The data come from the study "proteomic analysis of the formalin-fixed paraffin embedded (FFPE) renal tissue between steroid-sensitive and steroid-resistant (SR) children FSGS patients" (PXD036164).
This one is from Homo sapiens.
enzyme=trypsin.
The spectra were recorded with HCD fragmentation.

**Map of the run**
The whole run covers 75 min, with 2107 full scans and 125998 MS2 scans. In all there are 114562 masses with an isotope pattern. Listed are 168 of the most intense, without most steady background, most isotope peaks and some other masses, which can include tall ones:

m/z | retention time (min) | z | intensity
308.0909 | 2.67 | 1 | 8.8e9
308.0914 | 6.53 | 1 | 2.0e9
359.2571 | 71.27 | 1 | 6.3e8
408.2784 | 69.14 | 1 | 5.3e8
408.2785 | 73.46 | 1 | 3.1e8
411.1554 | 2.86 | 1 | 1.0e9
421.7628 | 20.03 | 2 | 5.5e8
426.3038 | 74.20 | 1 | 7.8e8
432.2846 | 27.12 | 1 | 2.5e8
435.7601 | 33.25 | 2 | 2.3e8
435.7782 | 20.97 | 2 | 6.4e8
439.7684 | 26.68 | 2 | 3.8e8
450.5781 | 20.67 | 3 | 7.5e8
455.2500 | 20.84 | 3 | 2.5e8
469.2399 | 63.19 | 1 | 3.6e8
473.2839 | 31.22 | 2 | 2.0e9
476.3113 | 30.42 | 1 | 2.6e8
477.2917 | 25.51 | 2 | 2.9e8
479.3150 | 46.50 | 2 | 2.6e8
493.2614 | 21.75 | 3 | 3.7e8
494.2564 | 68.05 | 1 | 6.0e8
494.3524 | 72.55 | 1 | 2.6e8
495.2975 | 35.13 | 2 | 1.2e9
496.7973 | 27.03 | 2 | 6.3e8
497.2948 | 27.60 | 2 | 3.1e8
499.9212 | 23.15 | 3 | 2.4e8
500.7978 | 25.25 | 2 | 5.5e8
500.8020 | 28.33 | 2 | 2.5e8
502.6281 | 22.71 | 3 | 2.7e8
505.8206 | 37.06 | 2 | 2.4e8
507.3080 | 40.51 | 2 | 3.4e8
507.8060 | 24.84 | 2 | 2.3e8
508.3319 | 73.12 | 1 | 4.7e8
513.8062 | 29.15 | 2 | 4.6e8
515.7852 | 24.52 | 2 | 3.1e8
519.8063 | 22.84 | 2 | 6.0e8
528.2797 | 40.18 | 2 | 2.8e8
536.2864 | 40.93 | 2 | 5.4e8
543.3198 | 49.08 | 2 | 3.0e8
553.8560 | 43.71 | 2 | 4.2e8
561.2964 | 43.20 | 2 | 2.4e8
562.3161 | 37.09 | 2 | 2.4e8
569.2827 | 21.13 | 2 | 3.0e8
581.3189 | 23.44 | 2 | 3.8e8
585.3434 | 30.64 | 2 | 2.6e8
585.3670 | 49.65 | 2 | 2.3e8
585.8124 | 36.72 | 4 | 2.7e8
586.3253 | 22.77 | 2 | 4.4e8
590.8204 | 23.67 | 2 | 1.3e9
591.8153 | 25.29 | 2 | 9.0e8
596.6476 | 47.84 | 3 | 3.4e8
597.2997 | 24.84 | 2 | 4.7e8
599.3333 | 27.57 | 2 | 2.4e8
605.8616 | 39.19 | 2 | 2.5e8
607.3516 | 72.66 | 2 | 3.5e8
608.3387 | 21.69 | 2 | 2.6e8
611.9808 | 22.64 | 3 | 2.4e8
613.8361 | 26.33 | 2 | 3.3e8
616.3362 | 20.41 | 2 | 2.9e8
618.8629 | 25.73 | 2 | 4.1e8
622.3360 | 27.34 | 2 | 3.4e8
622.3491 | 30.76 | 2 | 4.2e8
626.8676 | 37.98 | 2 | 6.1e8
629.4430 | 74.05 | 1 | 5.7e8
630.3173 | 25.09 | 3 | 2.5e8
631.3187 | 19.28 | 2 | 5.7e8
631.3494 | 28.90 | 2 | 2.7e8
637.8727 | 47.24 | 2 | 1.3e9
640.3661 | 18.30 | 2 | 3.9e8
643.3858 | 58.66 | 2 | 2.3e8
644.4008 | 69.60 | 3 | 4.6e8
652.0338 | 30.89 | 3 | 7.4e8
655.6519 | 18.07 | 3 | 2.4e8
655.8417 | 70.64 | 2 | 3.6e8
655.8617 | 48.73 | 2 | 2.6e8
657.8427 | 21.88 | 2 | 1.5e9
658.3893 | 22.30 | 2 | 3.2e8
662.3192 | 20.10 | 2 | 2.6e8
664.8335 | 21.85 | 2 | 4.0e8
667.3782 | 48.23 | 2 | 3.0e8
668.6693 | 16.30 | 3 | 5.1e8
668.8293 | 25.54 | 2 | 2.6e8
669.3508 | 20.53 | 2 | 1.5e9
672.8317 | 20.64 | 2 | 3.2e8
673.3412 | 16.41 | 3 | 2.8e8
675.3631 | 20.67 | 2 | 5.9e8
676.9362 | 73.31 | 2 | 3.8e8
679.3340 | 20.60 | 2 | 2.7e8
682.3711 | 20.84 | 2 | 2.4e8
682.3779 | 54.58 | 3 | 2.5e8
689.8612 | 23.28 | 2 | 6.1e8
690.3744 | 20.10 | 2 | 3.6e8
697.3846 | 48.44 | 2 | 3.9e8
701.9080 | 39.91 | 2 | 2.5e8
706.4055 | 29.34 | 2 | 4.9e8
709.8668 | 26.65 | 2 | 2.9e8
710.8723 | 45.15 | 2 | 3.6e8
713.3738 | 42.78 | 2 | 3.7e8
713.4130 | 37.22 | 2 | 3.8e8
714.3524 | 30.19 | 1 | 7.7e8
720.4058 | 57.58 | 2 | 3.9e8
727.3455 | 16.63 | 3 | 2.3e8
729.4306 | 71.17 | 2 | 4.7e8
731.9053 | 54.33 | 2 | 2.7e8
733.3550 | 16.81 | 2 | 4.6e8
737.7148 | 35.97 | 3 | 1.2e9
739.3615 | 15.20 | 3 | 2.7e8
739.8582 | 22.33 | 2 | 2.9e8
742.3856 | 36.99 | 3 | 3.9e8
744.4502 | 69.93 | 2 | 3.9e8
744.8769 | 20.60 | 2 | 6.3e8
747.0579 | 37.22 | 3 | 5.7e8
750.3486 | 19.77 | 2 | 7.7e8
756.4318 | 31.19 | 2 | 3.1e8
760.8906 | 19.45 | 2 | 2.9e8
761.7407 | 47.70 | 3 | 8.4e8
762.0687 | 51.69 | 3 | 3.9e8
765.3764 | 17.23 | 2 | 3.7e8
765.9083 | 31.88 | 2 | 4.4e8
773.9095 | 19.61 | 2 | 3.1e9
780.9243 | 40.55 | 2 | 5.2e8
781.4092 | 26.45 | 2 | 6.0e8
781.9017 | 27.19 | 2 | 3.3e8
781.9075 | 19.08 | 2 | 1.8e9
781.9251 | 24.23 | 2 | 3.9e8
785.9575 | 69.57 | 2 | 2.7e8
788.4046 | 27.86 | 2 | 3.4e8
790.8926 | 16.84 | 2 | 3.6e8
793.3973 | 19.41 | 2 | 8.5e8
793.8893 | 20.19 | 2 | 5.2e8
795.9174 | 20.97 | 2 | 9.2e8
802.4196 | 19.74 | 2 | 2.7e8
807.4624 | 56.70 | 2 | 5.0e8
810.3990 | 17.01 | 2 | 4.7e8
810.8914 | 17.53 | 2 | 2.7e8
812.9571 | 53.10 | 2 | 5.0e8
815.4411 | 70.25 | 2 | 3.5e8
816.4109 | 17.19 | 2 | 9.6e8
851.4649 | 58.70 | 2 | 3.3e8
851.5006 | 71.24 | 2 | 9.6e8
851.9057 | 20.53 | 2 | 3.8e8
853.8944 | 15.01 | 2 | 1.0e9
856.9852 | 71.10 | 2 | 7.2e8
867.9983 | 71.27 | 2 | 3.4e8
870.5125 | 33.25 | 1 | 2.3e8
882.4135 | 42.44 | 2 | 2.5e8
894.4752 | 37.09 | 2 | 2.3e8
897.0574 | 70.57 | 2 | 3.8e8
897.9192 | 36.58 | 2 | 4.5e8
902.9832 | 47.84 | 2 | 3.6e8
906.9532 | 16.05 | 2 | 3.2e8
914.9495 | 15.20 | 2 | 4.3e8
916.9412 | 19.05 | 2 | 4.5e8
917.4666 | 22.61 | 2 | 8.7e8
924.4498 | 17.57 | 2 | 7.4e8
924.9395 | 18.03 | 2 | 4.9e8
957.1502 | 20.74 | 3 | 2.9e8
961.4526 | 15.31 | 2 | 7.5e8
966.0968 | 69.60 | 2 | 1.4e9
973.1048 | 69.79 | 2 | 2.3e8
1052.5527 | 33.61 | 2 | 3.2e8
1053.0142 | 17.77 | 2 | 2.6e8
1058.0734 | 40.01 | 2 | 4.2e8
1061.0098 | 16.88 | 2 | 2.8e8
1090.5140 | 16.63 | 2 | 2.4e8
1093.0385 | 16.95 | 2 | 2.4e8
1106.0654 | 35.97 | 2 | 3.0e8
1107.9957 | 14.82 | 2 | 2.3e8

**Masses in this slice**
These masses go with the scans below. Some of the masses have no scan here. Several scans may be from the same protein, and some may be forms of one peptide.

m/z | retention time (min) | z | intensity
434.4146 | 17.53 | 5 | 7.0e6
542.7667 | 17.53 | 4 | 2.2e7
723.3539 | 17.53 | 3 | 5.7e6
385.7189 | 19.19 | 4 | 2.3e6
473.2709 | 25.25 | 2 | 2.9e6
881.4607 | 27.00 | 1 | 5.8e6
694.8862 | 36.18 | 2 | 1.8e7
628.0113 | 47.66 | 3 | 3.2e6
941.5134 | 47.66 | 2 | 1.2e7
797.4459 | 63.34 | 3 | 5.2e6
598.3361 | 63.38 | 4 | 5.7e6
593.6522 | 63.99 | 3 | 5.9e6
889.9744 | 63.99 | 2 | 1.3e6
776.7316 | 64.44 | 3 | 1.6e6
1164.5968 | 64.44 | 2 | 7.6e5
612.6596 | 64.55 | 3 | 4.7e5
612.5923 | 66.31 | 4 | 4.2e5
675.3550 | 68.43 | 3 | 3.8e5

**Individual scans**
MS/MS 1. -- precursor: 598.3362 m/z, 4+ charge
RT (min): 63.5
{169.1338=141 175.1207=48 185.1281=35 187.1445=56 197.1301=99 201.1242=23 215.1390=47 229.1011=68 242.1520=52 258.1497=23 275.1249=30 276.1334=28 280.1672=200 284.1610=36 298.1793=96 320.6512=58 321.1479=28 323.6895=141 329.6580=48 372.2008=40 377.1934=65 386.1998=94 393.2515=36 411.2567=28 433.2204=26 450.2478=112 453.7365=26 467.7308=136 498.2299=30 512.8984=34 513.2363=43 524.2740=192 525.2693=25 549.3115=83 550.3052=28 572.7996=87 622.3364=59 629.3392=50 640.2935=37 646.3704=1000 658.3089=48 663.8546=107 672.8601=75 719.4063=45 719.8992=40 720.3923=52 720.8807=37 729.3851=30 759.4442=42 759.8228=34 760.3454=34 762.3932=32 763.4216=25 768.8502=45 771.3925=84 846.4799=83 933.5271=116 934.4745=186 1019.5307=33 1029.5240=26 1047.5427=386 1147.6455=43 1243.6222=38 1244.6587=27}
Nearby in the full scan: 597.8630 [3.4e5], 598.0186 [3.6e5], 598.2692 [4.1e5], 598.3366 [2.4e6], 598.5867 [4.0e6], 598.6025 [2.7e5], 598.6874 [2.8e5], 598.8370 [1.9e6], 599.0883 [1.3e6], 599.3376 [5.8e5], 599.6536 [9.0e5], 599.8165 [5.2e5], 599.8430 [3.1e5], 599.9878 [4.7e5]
Fragment annotation:
y1: 175.1207
y3: 450.2478
y4: 549.3115
y5: 646.3704
y5^2+: 323.6895
y6: 759.4442
y7: 846.4799
y8: 933.5271
y10: 1147.6455
b2: 275.1249
b6: 658.3089
b6^2+: 329.6580
b7: 771.3925
b7^2+: 386.1998
b8^2+: 467.7308
b9: 1047.5427
b9^2+: 524.2740
b10^2+: 572.7996
b11^2+: 622.3364
b12^2+: 672.8601
y3-NH3: 433.2204
y5-NH3: 629.3392
b6-H2O: 640.2935
b6-H2O^2+: 320.6512
b6-NH3^2+: 321.1479
b7-H2O^2+: 377.1934
b9-H2O: 1029.5240
b12-H2O^2+: 663.8546
b13-H2O^2+: 720.3923
b13-NH3^2+: 720.8807
internal PV-CO: 169.1338
internal TL-CO: 187.1445
internal PV: 197.1301
internal VT: 201.1242
internal TL: 215.1390
internal FQ: 276.1334
internal PVT-H2O: 280.1672
internal PVT: 298.1793
What it could be: {"HHGPQTLYLPVTLSSIPVFQR": "99%"}
Protein: Neutral alpha-glucosidase AB (GANAB, Q14697)

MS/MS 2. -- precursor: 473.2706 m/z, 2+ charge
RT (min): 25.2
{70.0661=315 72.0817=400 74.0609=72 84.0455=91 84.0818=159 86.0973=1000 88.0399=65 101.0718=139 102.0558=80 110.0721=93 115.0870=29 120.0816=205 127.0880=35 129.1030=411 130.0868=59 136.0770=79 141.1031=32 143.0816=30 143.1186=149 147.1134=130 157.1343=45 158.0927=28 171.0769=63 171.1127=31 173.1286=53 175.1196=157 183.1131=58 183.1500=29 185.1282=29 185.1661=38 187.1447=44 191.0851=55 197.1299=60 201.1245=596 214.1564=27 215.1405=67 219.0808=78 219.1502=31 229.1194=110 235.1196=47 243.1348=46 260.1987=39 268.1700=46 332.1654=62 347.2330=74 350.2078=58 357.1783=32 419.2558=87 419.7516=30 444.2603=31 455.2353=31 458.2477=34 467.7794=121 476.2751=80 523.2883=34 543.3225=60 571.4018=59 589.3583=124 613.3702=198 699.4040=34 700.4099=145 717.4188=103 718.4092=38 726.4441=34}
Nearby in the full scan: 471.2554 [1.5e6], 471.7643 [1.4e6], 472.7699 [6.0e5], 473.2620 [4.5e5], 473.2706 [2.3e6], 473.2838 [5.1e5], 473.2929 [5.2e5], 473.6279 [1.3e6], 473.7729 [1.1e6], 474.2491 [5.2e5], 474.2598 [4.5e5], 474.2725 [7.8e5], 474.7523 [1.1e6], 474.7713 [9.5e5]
Fragment annotation:
y1: 147.1134
y2: 260.1987
y3: 347.2330
y4: 476.2751
y5: 589.3583
y6: 717.4188
b2: 229.1194
b3: 357.1783
y1-H2O: 129.1030
y1-NH3: 130.0868
y6-H2O: 699.4040
y6-H2O^2+: 350.2078
a1: 88.0399
a2: 201.1245
Imm-E-H2O: 84.0455
Imm-K-NH3: 84.0818
Imm-L/I: 86.0973
Imm-Q: 101.0718
Imm-E: 102.0558
What it could be: {"DLQIESLK": "99%"}
Protein: Huntingtin-interacting protein 1-related protein (HIP1R, O75146)

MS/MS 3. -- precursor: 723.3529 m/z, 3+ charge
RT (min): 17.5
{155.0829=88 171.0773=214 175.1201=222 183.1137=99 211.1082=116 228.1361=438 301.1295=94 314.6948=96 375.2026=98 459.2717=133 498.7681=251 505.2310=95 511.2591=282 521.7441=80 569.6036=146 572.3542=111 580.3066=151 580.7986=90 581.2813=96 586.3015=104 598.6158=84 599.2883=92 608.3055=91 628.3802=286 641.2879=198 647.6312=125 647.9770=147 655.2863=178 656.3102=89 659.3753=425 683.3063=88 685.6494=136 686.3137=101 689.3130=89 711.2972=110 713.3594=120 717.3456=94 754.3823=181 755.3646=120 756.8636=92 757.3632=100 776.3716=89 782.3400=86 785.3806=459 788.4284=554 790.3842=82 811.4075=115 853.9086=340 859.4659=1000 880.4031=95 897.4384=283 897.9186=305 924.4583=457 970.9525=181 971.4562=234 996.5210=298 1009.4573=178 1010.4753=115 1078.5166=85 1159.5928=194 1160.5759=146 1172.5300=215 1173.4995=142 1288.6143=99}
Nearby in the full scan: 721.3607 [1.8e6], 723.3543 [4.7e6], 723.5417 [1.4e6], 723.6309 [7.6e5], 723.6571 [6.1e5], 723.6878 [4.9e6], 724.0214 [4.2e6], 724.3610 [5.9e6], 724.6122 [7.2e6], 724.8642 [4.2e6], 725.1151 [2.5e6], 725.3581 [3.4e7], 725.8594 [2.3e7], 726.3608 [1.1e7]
Fragment annotation:
y1: 175.1201
y4: 459.2717
y5: 572.3542
y6: 659.3753
y7: 788.4284
y8: 859.4659
y9: 996.5210
y9^2+: 498.7681
y10: 1159.5928
y10^2+: 580.3066
y11: 1288.6143
y12^2+: 713.3594
y13^2+: 756.8636
y14^2+: 785.3806
y15^2+: 853.9086
y16^3+: 598.6158
y17^2+: 970.9525
b2: 228.1361
b3: 375.2026
b5: 599.2883
b6: 656.3102
b8: 880.4031
b9: 1009.4573
b9^2+: 505.2310
b10: 1172.5300
b11^2+: 655.2863
y14-H2O^2+: 776.3716
b2-NH3: 211.1082
b5-H2O: 581.2813
prec-H2O^3+: 717.3456
internal YH: 301.1295
y13^2+ isotope: 757.3632
y17^2+ isotope: 971.4562
What it could be: {"LNFSHGSHEYHAESIANVR": "99%"}
Protein: Pyruvate kinase PKLR (PKLR, P30613)

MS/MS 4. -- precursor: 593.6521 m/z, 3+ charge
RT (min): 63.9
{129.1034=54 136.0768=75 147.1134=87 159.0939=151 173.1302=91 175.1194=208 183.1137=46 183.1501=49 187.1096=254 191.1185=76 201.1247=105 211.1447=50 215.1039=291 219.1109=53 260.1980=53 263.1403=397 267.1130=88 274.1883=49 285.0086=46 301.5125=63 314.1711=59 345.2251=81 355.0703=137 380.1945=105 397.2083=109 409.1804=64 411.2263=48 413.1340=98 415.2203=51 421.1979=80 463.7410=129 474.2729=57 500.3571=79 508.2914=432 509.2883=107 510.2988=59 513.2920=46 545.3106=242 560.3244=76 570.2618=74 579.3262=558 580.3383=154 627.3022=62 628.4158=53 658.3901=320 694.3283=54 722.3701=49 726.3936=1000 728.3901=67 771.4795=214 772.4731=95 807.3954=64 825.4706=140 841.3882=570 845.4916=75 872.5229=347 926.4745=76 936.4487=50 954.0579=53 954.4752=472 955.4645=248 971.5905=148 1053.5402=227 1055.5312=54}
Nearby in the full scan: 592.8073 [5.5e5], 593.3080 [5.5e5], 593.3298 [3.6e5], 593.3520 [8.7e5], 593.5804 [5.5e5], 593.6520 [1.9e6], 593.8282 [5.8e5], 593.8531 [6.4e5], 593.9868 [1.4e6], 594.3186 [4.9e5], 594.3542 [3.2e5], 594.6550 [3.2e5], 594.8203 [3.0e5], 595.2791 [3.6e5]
Fragment annotation:
y1: 175.1194
y2: 274.1883
y4: 508.2914
y5: 579.3262
y6: 726.3936
y7: 825.4706
b5: 570.2618
b8: 841.3882
b8^2+: 421.1979
b9: 954.4752
b10: 1053.5402
a9: 926.4745
What it could be: {"FGVEHGVDIVFASFVR": "99%"}
Protein: Pyruvate kinase PKLR (PKLR, P30613)
Probable co-eluting peptide: DVVTLLAEGLR, 2+, precursor 593.35. Ions: b2 215.1039, b3 314.1711, y3 345.2251, b4 415.2203, y6 658.3901, y7 771.4795, y8 872.5229, y9 971.5905

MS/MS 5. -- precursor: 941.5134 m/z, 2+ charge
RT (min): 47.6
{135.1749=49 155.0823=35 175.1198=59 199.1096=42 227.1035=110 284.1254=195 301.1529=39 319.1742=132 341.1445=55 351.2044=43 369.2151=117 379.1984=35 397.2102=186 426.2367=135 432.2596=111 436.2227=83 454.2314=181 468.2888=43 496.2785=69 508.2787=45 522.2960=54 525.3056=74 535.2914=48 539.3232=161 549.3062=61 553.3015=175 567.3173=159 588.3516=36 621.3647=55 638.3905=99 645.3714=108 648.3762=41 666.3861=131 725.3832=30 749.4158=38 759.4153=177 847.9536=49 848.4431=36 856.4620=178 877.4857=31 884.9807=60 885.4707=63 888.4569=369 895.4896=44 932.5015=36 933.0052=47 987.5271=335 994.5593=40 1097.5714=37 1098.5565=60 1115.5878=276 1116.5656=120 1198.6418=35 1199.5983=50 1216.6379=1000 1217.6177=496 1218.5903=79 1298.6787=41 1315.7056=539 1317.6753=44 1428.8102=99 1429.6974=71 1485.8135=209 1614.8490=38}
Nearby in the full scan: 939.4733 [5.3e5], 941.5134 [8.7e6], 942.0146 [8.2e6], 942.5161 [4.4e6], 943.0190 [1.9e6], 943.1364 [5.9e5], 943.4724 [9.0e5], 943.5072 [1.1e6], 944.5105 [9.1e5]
Fragment annotation:
y1: 175.1198
y3: 319.1742
y4: 432.2596
y6: 588.3516
y7: 645.3714
y8: 759.4153
y9: 888.4569
y10: 987.5271
y11: 1115.5878
y12: 1216.6379
y13: 1315.7056
y15: 1485.8135
y16: 1614.8490
y17^2+: 856.4620
b4: 397.2102
b5: 454.2314
b6: 567.3173
b7: 666.3861
b9: 895.4896
b10: 994.5593
y11-H2O: 1097.5714
y11-NH3: 1098.5565
y12-NH3: 1199.5983
y13-NH3: 1298.6787
b4-H2O: 379.1984
b5-H2O: 436.2227
b6-H2O: 549.3062
b7-H2O: 648.3762
b8-H2O: 749.4158
b9-H2O: 877.4857
a4: 369.2151
a5: 426.2367
a6: 539.3232
a7: 638.3905
prec-H2O^2+: 932.5015
prec-NH3^2+: 933.0052
internal GP: 155.0823
internal PE-CO: 199.1096
internal PE: 227.1035
internal GPE: 284.1254
internal PEGLV: 496.2785
What it could be: {"IGPEGLVTQVENGGVLGSR": "99%"}
Protein: Pyruvate kinase PKLR (PKLR, P30613)

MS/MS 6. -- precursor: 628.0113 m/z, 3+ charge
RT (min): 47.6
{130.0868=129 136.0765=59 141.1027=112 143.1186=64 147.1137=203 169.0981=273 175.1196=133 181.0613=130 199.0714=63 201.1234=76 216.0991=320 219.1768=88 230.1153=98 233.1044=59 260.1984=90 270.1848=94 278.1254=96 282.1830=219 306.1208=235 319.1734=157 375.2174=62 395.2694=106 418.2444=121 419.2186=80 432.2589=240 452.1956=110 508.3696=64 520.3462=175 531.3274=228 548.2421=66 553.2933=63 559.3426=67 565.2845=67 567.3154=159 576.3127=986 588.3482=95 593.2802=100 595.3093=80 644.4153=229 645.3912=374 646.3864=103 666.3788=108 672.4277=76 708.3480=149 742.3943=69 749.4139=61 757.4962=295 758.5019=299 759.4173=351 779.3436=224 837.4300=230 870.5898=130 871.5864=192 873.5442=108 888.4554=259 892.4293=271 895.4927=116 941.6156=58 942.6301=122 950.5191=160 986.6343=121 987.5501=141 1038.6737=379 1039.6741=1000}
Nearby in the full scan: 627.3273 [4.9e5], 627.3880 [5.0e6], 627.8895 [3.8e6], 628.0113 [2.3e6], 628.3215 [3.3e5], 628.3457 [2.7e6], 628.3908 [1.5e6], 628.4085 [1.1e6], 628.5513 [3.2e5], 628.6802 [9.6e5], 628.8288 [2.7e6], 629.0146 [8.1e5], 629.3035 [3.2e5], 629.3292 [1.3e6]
Same neutral mass as scan 5, in a different charge state and at about the same time. The peaks in common include scan 5's b7, b9, y1, y3, y4, y6, y8 and y9.
Fragment annotation:
y1: 175.1196
y3: 319.1734
y4: 432.2589
y5: 531.3274
y6: 588.3482
y8: 759.4173
y9: 888.4554
b6: 567.3154
b7: 666.3788
b9: 895.4927
a2: 143.1186
What it could be: {"IGPEGLVTQVENGGVLGSR": "99%"}
Protein: Pyruvate kinase PKLR (PKLR, P30613)
Probable co-eluting peptide: SQPAILLLTAAR, 2+, precursor 627.39. Ions: b2 216.0991, y4 418.2444, y6 644.4153, y7 757.4962, y9 941.6156, y10 1038.6737

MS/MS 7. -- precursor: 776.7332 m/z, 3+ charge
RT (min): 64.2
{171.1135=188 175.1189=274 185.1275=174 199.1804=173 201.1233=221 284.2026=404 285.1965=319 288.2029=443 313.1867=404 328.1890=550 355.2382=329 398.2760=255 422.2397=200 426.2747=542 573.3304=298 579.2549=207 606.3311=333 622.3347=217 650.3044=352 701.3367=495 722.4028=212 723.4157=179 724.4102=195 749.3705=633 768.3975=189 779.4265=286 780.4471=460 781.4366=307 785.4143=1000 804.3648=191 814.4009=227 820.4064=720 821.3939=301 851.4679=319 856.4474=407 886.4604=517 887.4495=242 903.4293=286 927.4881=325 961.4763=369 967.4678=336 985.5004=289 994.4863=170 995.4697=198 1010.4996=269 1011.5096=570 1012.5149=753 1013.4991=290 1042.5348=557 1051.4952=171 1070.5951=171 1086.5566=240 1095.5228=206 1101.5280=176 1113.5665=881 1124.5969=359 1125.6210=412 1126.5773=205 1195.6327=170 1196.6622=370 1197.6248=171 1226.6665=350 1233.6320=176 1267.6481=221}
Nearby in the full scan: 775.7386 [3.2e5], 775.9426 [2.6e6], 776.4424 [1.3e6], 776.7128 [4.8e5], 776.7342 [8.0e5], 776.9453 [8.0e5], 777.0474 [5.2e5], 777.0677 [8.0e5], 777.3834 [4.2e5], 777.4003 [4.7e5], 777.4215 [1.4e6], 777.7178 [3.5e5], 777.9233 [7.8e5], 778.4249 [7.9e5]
Fragment annotation:
y1: 175.1189
y2: 288.2029
y5: 573.3304
y7: 785.4143
y8: 886.4604
y11: 1233.6320
b5: 579.2549
b7: 749.3705
b8: 820.4064
b9: 967.4678
b10: 1095.5228
y7-NH3: 768.3975
What it could be: {"[+42.0106]-AEAHQAVAFQFTVTPDGIDLR": "99%"}
Protein: Carnitine O-palmitoyltransferase 1, liver isoform (CPT1A, P50416)

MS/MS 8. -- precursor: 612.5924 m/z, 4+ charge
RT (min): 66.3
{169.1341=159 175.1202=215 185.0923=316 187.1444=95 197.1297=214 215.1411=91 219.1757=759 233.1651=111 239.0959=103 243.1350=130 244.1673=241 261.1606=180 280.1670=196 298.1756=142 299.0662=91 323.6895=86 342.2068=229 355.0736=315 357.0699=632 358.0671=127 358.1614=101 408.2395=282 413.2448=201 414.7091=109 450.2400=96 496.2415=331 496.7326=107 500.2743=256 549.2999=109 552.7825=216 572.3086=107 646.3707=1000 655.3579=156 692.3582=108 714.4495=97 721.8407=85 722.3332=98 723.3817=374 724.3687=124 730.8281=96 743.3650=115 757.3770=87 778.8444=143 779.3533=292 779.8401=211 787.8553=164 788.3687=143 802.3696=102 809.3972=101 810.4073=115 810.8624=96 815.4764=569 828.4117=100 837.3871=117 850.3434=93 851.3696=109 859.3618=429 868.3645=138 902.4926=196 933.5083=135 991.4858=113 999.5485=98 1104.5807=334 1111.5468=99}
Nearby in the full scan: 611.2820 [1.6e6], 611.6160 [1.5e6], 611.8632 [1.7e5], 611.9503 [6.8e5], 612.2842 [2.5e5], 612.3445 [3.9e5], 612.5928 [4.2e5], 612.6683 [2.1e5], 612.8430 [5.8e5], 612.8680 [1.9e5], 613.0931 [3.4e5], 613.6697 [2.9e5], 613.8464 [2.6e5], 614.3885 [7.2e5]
Fragment annotation:
y1: 175.1202
y3: 450.2400
y5: 646.3707
y5^2+: 323.6895
y8: 933.5083
b6^2+: 358.1614
b7: 828.4117
b7^2+: 414.7091
b8: 991.4858
b8^2+: 496.2415
b9^2+: 552.7825
b18^2+: 999.5485
b7-H2O: 810.4073
b12-H2O^2+: 692.3582
internal PVT-H2O: 280.1670
internal PVT: 298.1756
What it could be: {"HH[+57.0215]GPQTLYLPVTLSSIPVFQR": "15%", "H[+57.0215]HGPQTLYLPVTLSSIPVFQR": "15%", "[+57.0215]-HHGPQTLYLPVTLSSIPVFQR": "5%"}
The doubt is over which residue is modified.
Protein: Neutral alpha-glucosidase AB (GANAB, Q14697), if the peptide is right

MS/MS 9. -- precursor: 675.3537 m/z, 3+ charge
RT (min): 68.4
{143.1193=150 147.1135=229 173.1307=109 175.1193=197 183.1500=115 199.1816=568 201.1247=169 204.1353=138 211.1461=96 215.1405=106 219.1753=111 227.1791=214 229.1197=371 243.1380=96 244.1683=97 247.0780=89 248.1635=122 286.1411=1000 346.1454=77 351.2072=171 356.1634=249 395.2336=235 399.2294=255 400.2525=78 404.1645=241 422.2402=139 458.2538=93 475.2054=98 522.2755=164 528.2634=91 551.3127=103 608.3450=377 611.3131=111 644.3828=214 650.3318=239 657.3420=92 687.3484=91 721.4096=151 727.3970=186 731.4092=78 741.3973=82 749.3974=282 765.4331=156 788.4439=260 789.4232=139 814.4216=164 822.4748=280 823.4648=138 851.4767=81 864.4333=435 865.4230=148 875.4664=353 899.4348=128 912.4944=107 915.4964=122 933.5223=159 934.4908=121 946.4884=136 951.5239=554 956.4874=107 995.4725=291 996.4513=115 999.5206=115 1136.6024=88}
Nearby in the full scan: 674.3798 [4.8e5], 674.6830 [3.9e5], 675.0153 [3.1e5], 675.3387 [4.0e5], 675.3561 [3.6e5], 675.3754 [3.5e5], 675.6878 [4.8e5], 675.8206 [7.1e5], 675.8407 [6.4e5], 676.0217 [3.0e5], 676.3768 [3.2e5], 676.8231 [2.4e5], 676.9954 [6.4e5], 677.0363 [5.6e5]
Fragment annotation:
y1: 147.1135
y2: 204.1353
y3: 351.2072
y4: 422.2402
y7: 765.4331
y8: 912.4944
y9: 999.5206
y10: 1136.6024
y16^2+: 899.4348
b2: 227.1791
b4-NH3: 395.2336
b6-H2O: 608.3450
a2: 199.1816
What it could be: {"LLANDVDFHSFPFVAFGK": "99%"}
Protein: Carnitine O-palmitoyltransferase 1, liver isoform (CPT1A, P50416)

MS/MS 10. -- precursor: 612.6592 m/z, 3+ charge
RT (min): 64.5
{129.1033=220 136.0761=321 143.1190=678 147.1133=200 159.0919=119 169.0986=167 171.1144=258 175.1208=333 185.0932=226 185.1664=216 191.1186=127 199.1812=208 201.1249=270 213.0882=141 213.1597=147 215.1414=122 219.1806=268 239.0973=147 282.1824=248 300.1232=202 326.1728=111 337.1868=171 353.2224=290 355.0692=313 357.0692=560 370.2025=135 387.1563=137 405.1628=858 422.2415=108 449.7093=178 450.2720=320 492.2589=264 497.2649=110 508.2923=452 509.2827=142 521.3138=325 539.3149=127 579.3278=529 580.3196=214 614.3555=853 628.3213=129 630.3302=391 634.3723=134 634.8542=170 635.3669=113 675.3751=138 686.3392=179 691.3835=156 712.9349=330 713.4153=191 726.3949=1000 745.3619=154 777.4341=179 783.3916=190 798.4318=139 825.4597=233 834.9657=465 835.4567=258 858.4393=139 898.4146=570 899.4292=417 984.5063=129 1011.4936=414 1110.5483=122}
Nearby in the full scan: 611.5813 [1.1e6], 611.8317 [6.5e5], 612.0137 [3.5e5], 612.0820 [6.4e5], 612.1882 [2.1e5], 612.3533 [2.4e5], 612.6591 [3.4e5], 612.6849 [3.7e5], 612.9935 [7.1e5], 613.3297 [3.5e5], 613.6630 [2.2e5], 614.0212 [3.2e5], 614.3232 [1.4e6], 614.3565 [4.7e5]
Fragment annotation:
y1: 175.1208
y4: 508.2923
y5: 579.3278
y6: 726.3949
y7: 825.4597
b7: 783.3916
b8: 898.4146
b8^2+: 449.7093
b9: 1011.4936
b10: 1110.5483
What it could be: {"FGVEH[+57.0215]GVDIVFASFVR": "25%", "[+57.0215]-FGVEHGVDIVFASFVR": "5%"}
The doubt is over which residue is modified.
Protein: Pyruvate kinase PKLR (PKLR, P30613), if the peptide is right

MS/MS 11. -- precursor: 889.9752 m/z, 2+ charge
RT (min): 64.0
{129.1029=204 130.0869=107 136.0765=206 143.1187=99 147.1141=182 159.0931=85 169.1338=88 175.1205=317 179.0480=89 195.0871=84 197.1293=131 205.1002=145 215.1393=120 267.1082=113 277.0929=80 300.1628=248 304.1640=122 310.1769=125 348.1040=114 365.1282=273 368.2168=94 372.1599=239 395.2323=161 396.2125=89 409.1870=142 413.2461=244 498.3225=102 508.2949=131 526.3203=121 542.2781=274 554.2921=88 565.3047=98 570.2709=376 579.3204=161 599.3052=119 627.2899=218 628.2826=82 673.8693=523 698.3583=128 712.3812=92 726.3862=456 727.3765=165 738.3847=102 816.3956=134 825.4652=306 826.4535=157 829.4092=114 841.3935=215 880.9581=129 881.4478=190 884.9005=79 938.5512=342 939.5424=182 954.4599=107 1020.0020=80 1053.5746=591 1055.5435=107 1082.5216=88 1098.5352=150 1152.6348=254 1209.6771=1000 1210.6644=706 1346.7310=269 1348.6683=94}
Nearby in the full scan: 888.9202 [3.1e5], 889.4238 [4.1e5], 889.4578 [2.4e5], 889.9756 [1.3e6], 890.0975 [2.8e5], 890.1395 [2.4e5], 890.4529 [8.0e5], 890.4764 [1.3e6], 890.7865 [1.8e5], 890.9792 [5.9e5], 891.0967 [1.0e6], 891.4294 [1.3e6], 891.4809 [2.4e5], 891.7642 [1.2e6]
Same neutral mass as scan 4, at another charge and at about the same time. Shared peaks include that scan's b5, b8, b9, y1, y4, y5, y6 and y7.
Fragment annotation:
y1: 175.1205
y4: 508.2949
y5: 579.3204
y6: 726.3862
y7: 825.4652
y8: 938.5512
y9: 1053.5746
y10: 1152.6348
y11: 1209.6771
y12: 1346.7310
y12^2+: 673.8693
y13^2+: 738.3847
b2: 205.1002
b3: 304.1640
b5: 570.2709
b6: 627.2899
b8: 841.3935
b9: 954.4599
a5: 542.2781
prec-H2O^2+: 880.9581
prec-NH3^2+: 881.4478
internal HG: 195.0871
internal EH: 267.1082
internal HGVD: 409.1870
What it could be: {"FGVEHGVDIVFASFVR": "99%"}
Protein: Pyruvate kinase PKLR (PKLR, P30613)

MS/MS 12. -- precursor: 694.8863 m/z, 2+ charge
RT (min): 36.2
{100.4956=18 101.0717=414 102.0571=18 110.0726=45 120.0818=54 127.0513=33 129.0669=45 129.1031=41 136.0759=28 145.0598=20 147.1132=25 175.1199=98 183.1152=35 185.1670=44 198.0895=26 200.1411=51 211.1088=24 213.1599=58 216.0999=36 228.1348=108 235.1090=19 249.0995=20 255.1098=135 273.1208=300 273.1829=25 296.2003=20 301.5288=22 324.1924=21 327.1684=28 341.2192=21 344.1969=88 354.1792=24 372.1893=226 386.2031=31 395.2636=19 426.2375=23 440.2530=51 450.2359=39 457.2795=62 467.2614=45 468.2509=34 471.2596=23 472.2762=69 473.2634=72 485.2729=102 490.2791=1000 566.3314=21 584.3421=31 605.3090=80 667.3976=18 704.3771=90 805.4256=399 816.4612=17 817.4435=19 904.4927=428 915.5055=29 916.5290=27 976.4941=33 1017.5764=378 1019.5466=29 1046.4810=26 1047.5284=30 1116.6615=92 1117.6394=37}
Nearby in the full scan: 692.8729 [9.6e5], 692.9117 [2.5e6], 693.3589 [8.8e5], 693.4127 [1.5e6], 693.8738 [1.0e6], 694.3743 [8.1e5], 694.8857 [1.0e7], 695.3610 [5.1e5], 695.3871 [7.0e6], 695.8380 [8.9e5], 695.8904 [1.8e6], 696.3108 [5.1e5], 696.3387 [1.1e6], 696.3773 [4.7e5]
Fragment annotation:
y1: 175.1199
y4: 490.2791
y5: 605.3090
y6: 704.3771
y7: 805.4256
y8: 904.4927
y9: 1017.5764
b2: 145.0598
b3: 273.1208
b4: 372.1893
b5: 485.2729
b6: 584.3421
b2-H2O: 127.0513
b3-H2O: 255.1098
b4-H2O: 354.1792
b5-H2O: 467.2614
b5-NH3: 468.2509
b6-H2O: 566.3314
a4: 344.1969
a5: 457.2795
internal VL-CO: 185.1670
internal SQ-H2O: 198.0895
internal QV-CO: 200.1411
internal VL: 213.1599
internal SQ: 216.0999
internal QV: 228.1348
internal QVL: 341.2192
Imm-Q: 101.0717
Imm-F: 120.0818
What it could be: {"GSQVLVTVDPAFR": "99%"}
Protein: Pyruvate kinase PKLR (PKLR, P30613)

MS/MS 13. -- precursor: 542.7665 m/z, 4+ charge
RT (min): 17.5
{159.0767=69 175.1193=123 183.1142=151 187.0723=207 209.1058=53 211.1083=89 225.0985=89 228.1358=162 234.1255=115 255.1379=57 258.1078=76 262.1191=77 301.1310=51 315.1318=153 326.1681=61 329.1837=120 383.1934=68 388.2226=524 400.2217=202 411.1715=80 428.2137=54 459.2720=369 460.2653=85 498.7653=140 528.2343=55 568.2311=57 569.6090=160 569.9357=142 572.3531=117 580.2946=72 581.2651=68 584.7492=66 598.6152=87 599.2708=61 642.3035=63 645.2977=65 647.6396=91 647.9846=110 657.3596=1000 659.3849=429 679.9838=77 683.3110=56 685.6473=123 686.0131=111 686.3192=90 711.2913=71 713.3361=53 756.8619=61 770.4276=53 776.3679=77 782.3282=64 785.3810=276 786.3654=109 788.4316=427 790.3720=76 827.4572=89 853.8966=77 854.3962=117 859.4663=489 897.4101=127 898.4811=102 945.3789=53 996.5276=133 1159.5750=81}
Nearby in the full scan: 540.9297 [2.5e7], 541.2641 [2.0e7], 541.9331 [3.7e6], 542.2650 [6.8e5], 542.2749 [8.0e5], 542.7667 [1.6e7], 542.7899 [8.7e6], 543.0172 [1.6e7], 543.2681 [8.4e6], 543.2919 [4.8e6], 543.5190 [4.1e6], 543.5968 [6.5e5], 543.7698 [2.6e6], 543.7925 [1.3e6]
Same neutral mass as scan 3, in a different charge state and at about the same time. The peaks in common include scan 3's y9, y9^2+, y10, y10^2+, y13^2+, y14^2+, y15^2+ and y16^3+.
Fragment annotation:
y1: 175.1193
y3: 388.2226
y4: 459.2720
y5: 572.3531
y6: 659.3849
y7: 788.4316
y8: 859.4663
y9: 996.5276
y9^2+: 498.7653
y10: 1159.5750
y10^2+: 580.2946
y12^2+: 713.3361
y13^2+: 756.8619
y14^2+: 785.3810
y15^2+: 853.8966
y15^3+: 569.6090
y16^2+: 897.4101
y16^3+: 598.6152
y17^3+: 647.6396
y18^3+: 685.6473
b2: 228.1358
y7-H2O: 770.4276
y14-H2O^2+: 776.3679
b2-NH3: 211.1083
internal HA: 209.1058
internal SH: 225.0985
internal NF-CO: 234.1255
internal NF: 262.1191
internal YH: 301.1310
y15^2+ isotope: 854.3962
What it could be: {"LNFSHGSHEYHAESIANVR": "99%"}
Protein: Pyruvate kinase PKLR (PKLR, P30613)

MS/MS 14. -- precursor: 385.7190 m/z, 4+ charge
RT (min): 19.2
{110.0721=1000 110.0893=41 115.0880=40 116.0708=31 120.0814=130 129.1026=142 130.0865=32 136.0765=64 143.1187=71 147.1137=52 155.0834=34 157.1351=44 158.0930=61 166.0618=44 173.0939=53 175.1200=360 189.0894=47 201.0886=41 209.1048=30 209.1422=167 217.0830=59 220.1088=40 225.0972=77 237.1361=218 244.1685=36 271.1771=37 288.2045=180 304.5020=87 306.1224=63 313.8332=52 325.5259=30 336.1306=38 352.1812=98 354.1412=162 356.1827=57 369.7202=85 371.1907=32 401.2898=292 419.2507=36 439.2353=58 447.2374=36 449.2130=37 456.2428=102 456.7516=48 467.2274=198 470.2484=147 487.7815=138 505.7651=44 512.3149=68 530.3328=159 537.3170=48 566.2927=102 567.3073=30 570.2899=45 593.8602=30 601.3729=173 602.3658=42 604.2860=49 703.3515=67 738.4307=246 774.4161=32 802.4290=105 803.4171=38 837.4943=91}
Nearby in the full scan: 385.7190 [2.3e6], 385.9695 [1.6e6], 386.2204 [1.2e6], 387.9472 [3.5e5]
Fragment annotation:
y1: 175.1200
y2: 288.2045
y3: 401.2898
y4: 530.3328
y5: 601.3729
y6: 738.4307
y6^2+: 369.7202
y7: 837.4943
y7^2+: 419.2507
y8^2+: 487.7815
y8^3+: 325.5259
y9^2+: 537.3170
y10^2+: 593.8602
b2: 225.0972
b3: 354.1412
b4: 467.2274
b5: 566.2927
b6: 703.3515
b6^2+: 352.1812
b7: 802.4290
b8^2+: 470.2484
b8^3+: 313.8332
b9^2+: 505.7651
b10^2+: 570.2899
y1-NH3: 158.0930
y2-NH3: 271.1771
y4-H2O: 512.3149
b3-H2O: 336.1306
b4-H2O: 449.2130
a4: 439.2353
internal AE-CO: 173.0939
internal SE-CO: 189.0894
internal AE: 201.0886
internal HA: 209.1048
internal VH-CO: 209.1422
internal SE: 217.0830
internal VH: 237.1361
Imm-H: 110.0721
What it could be: {"HSELVHVHAELLR": "99%"}
Protein: Huntingtin-interacting protein 1-related protein (HIP1R, O75146)

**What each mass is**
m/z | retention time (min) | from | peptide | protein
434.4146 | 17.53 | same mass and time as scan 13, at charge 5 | LNFSHGSHEYHAESIANVR | PKLR
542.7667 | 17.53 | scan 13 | LNFSHGSHEYHAESIANVR | PKLR
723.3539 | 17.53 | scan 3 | LNFSHGSHEYHAESIANVR | PKLR
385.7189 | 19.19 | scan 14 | HSELVHVHAELLR | HIP1R
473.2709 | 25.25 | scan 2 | DLQIESLK | HIP1R
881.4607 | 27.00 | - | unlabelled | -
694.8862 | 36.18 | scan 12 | GSQVLVTVDPAFR | PKLR
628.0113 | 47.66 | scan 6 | IGPEGLVTQVENGGVLGSR | PKLR
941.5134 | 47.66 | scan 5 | IGPEGLVTQVENGGVLGSR | PKLR
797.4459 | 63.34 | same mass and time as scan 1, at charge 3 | HHGPQTLYLPVTLSSIPVFQR | GANAB
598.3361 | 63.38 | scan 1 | HHGPQTLYLPVTLSSIPVFQR | GANAB
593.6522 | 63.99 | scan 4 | FGVEHGVDIVFASFVR | PKLR
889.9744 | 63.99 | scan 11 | FGVEHGVDIVFASFVR | PKLR
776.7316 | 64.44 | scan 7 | [+42.0106]-AEAHQAVAFQFTVTPDGIDLR | CPT1A
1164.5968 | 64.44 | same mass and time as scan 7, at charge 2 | [+42.0106]-AEAHQAVAFQFTVTPDGIDLR | CPT1A
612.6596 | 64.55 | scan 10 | FGVEH[+57.0215]GVDIVFASFVR (only a guess) | PKLR, if the peptide is right
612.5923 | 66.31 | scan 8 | HH[+57.0215]GPQTLYLPVTLSSIPVFQR (only a guess) | GANAB, if the peptide is right
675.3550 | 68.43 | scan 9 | LLANDVDFHSFPFVAFGK | CPT1A

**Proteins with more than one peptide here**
- Scans 2 and 14: 2 peptides of Huntingtin-interacting protein 1-related protein (HIP1R, O75146). These scans cover residues 353-360 and 454-466 of its 1068 residues.
- Scans 3, 4, 5, 6, 11, 12 and 13: 4 peptides of Pyruvate kinase PKLR (PKLR, P30613). These scans cover residues 117-135, 180-192, 231-249 and 274-289 of its 574 residues. Scan 10 may belong here too.
- Scans 7 and 9: 2 peptides of Carnitine O-palmitoyltransferase 1, liver isoform (CPT1A, P50416). These scans cover residues 2-22 and 539-556 of its 773 residues.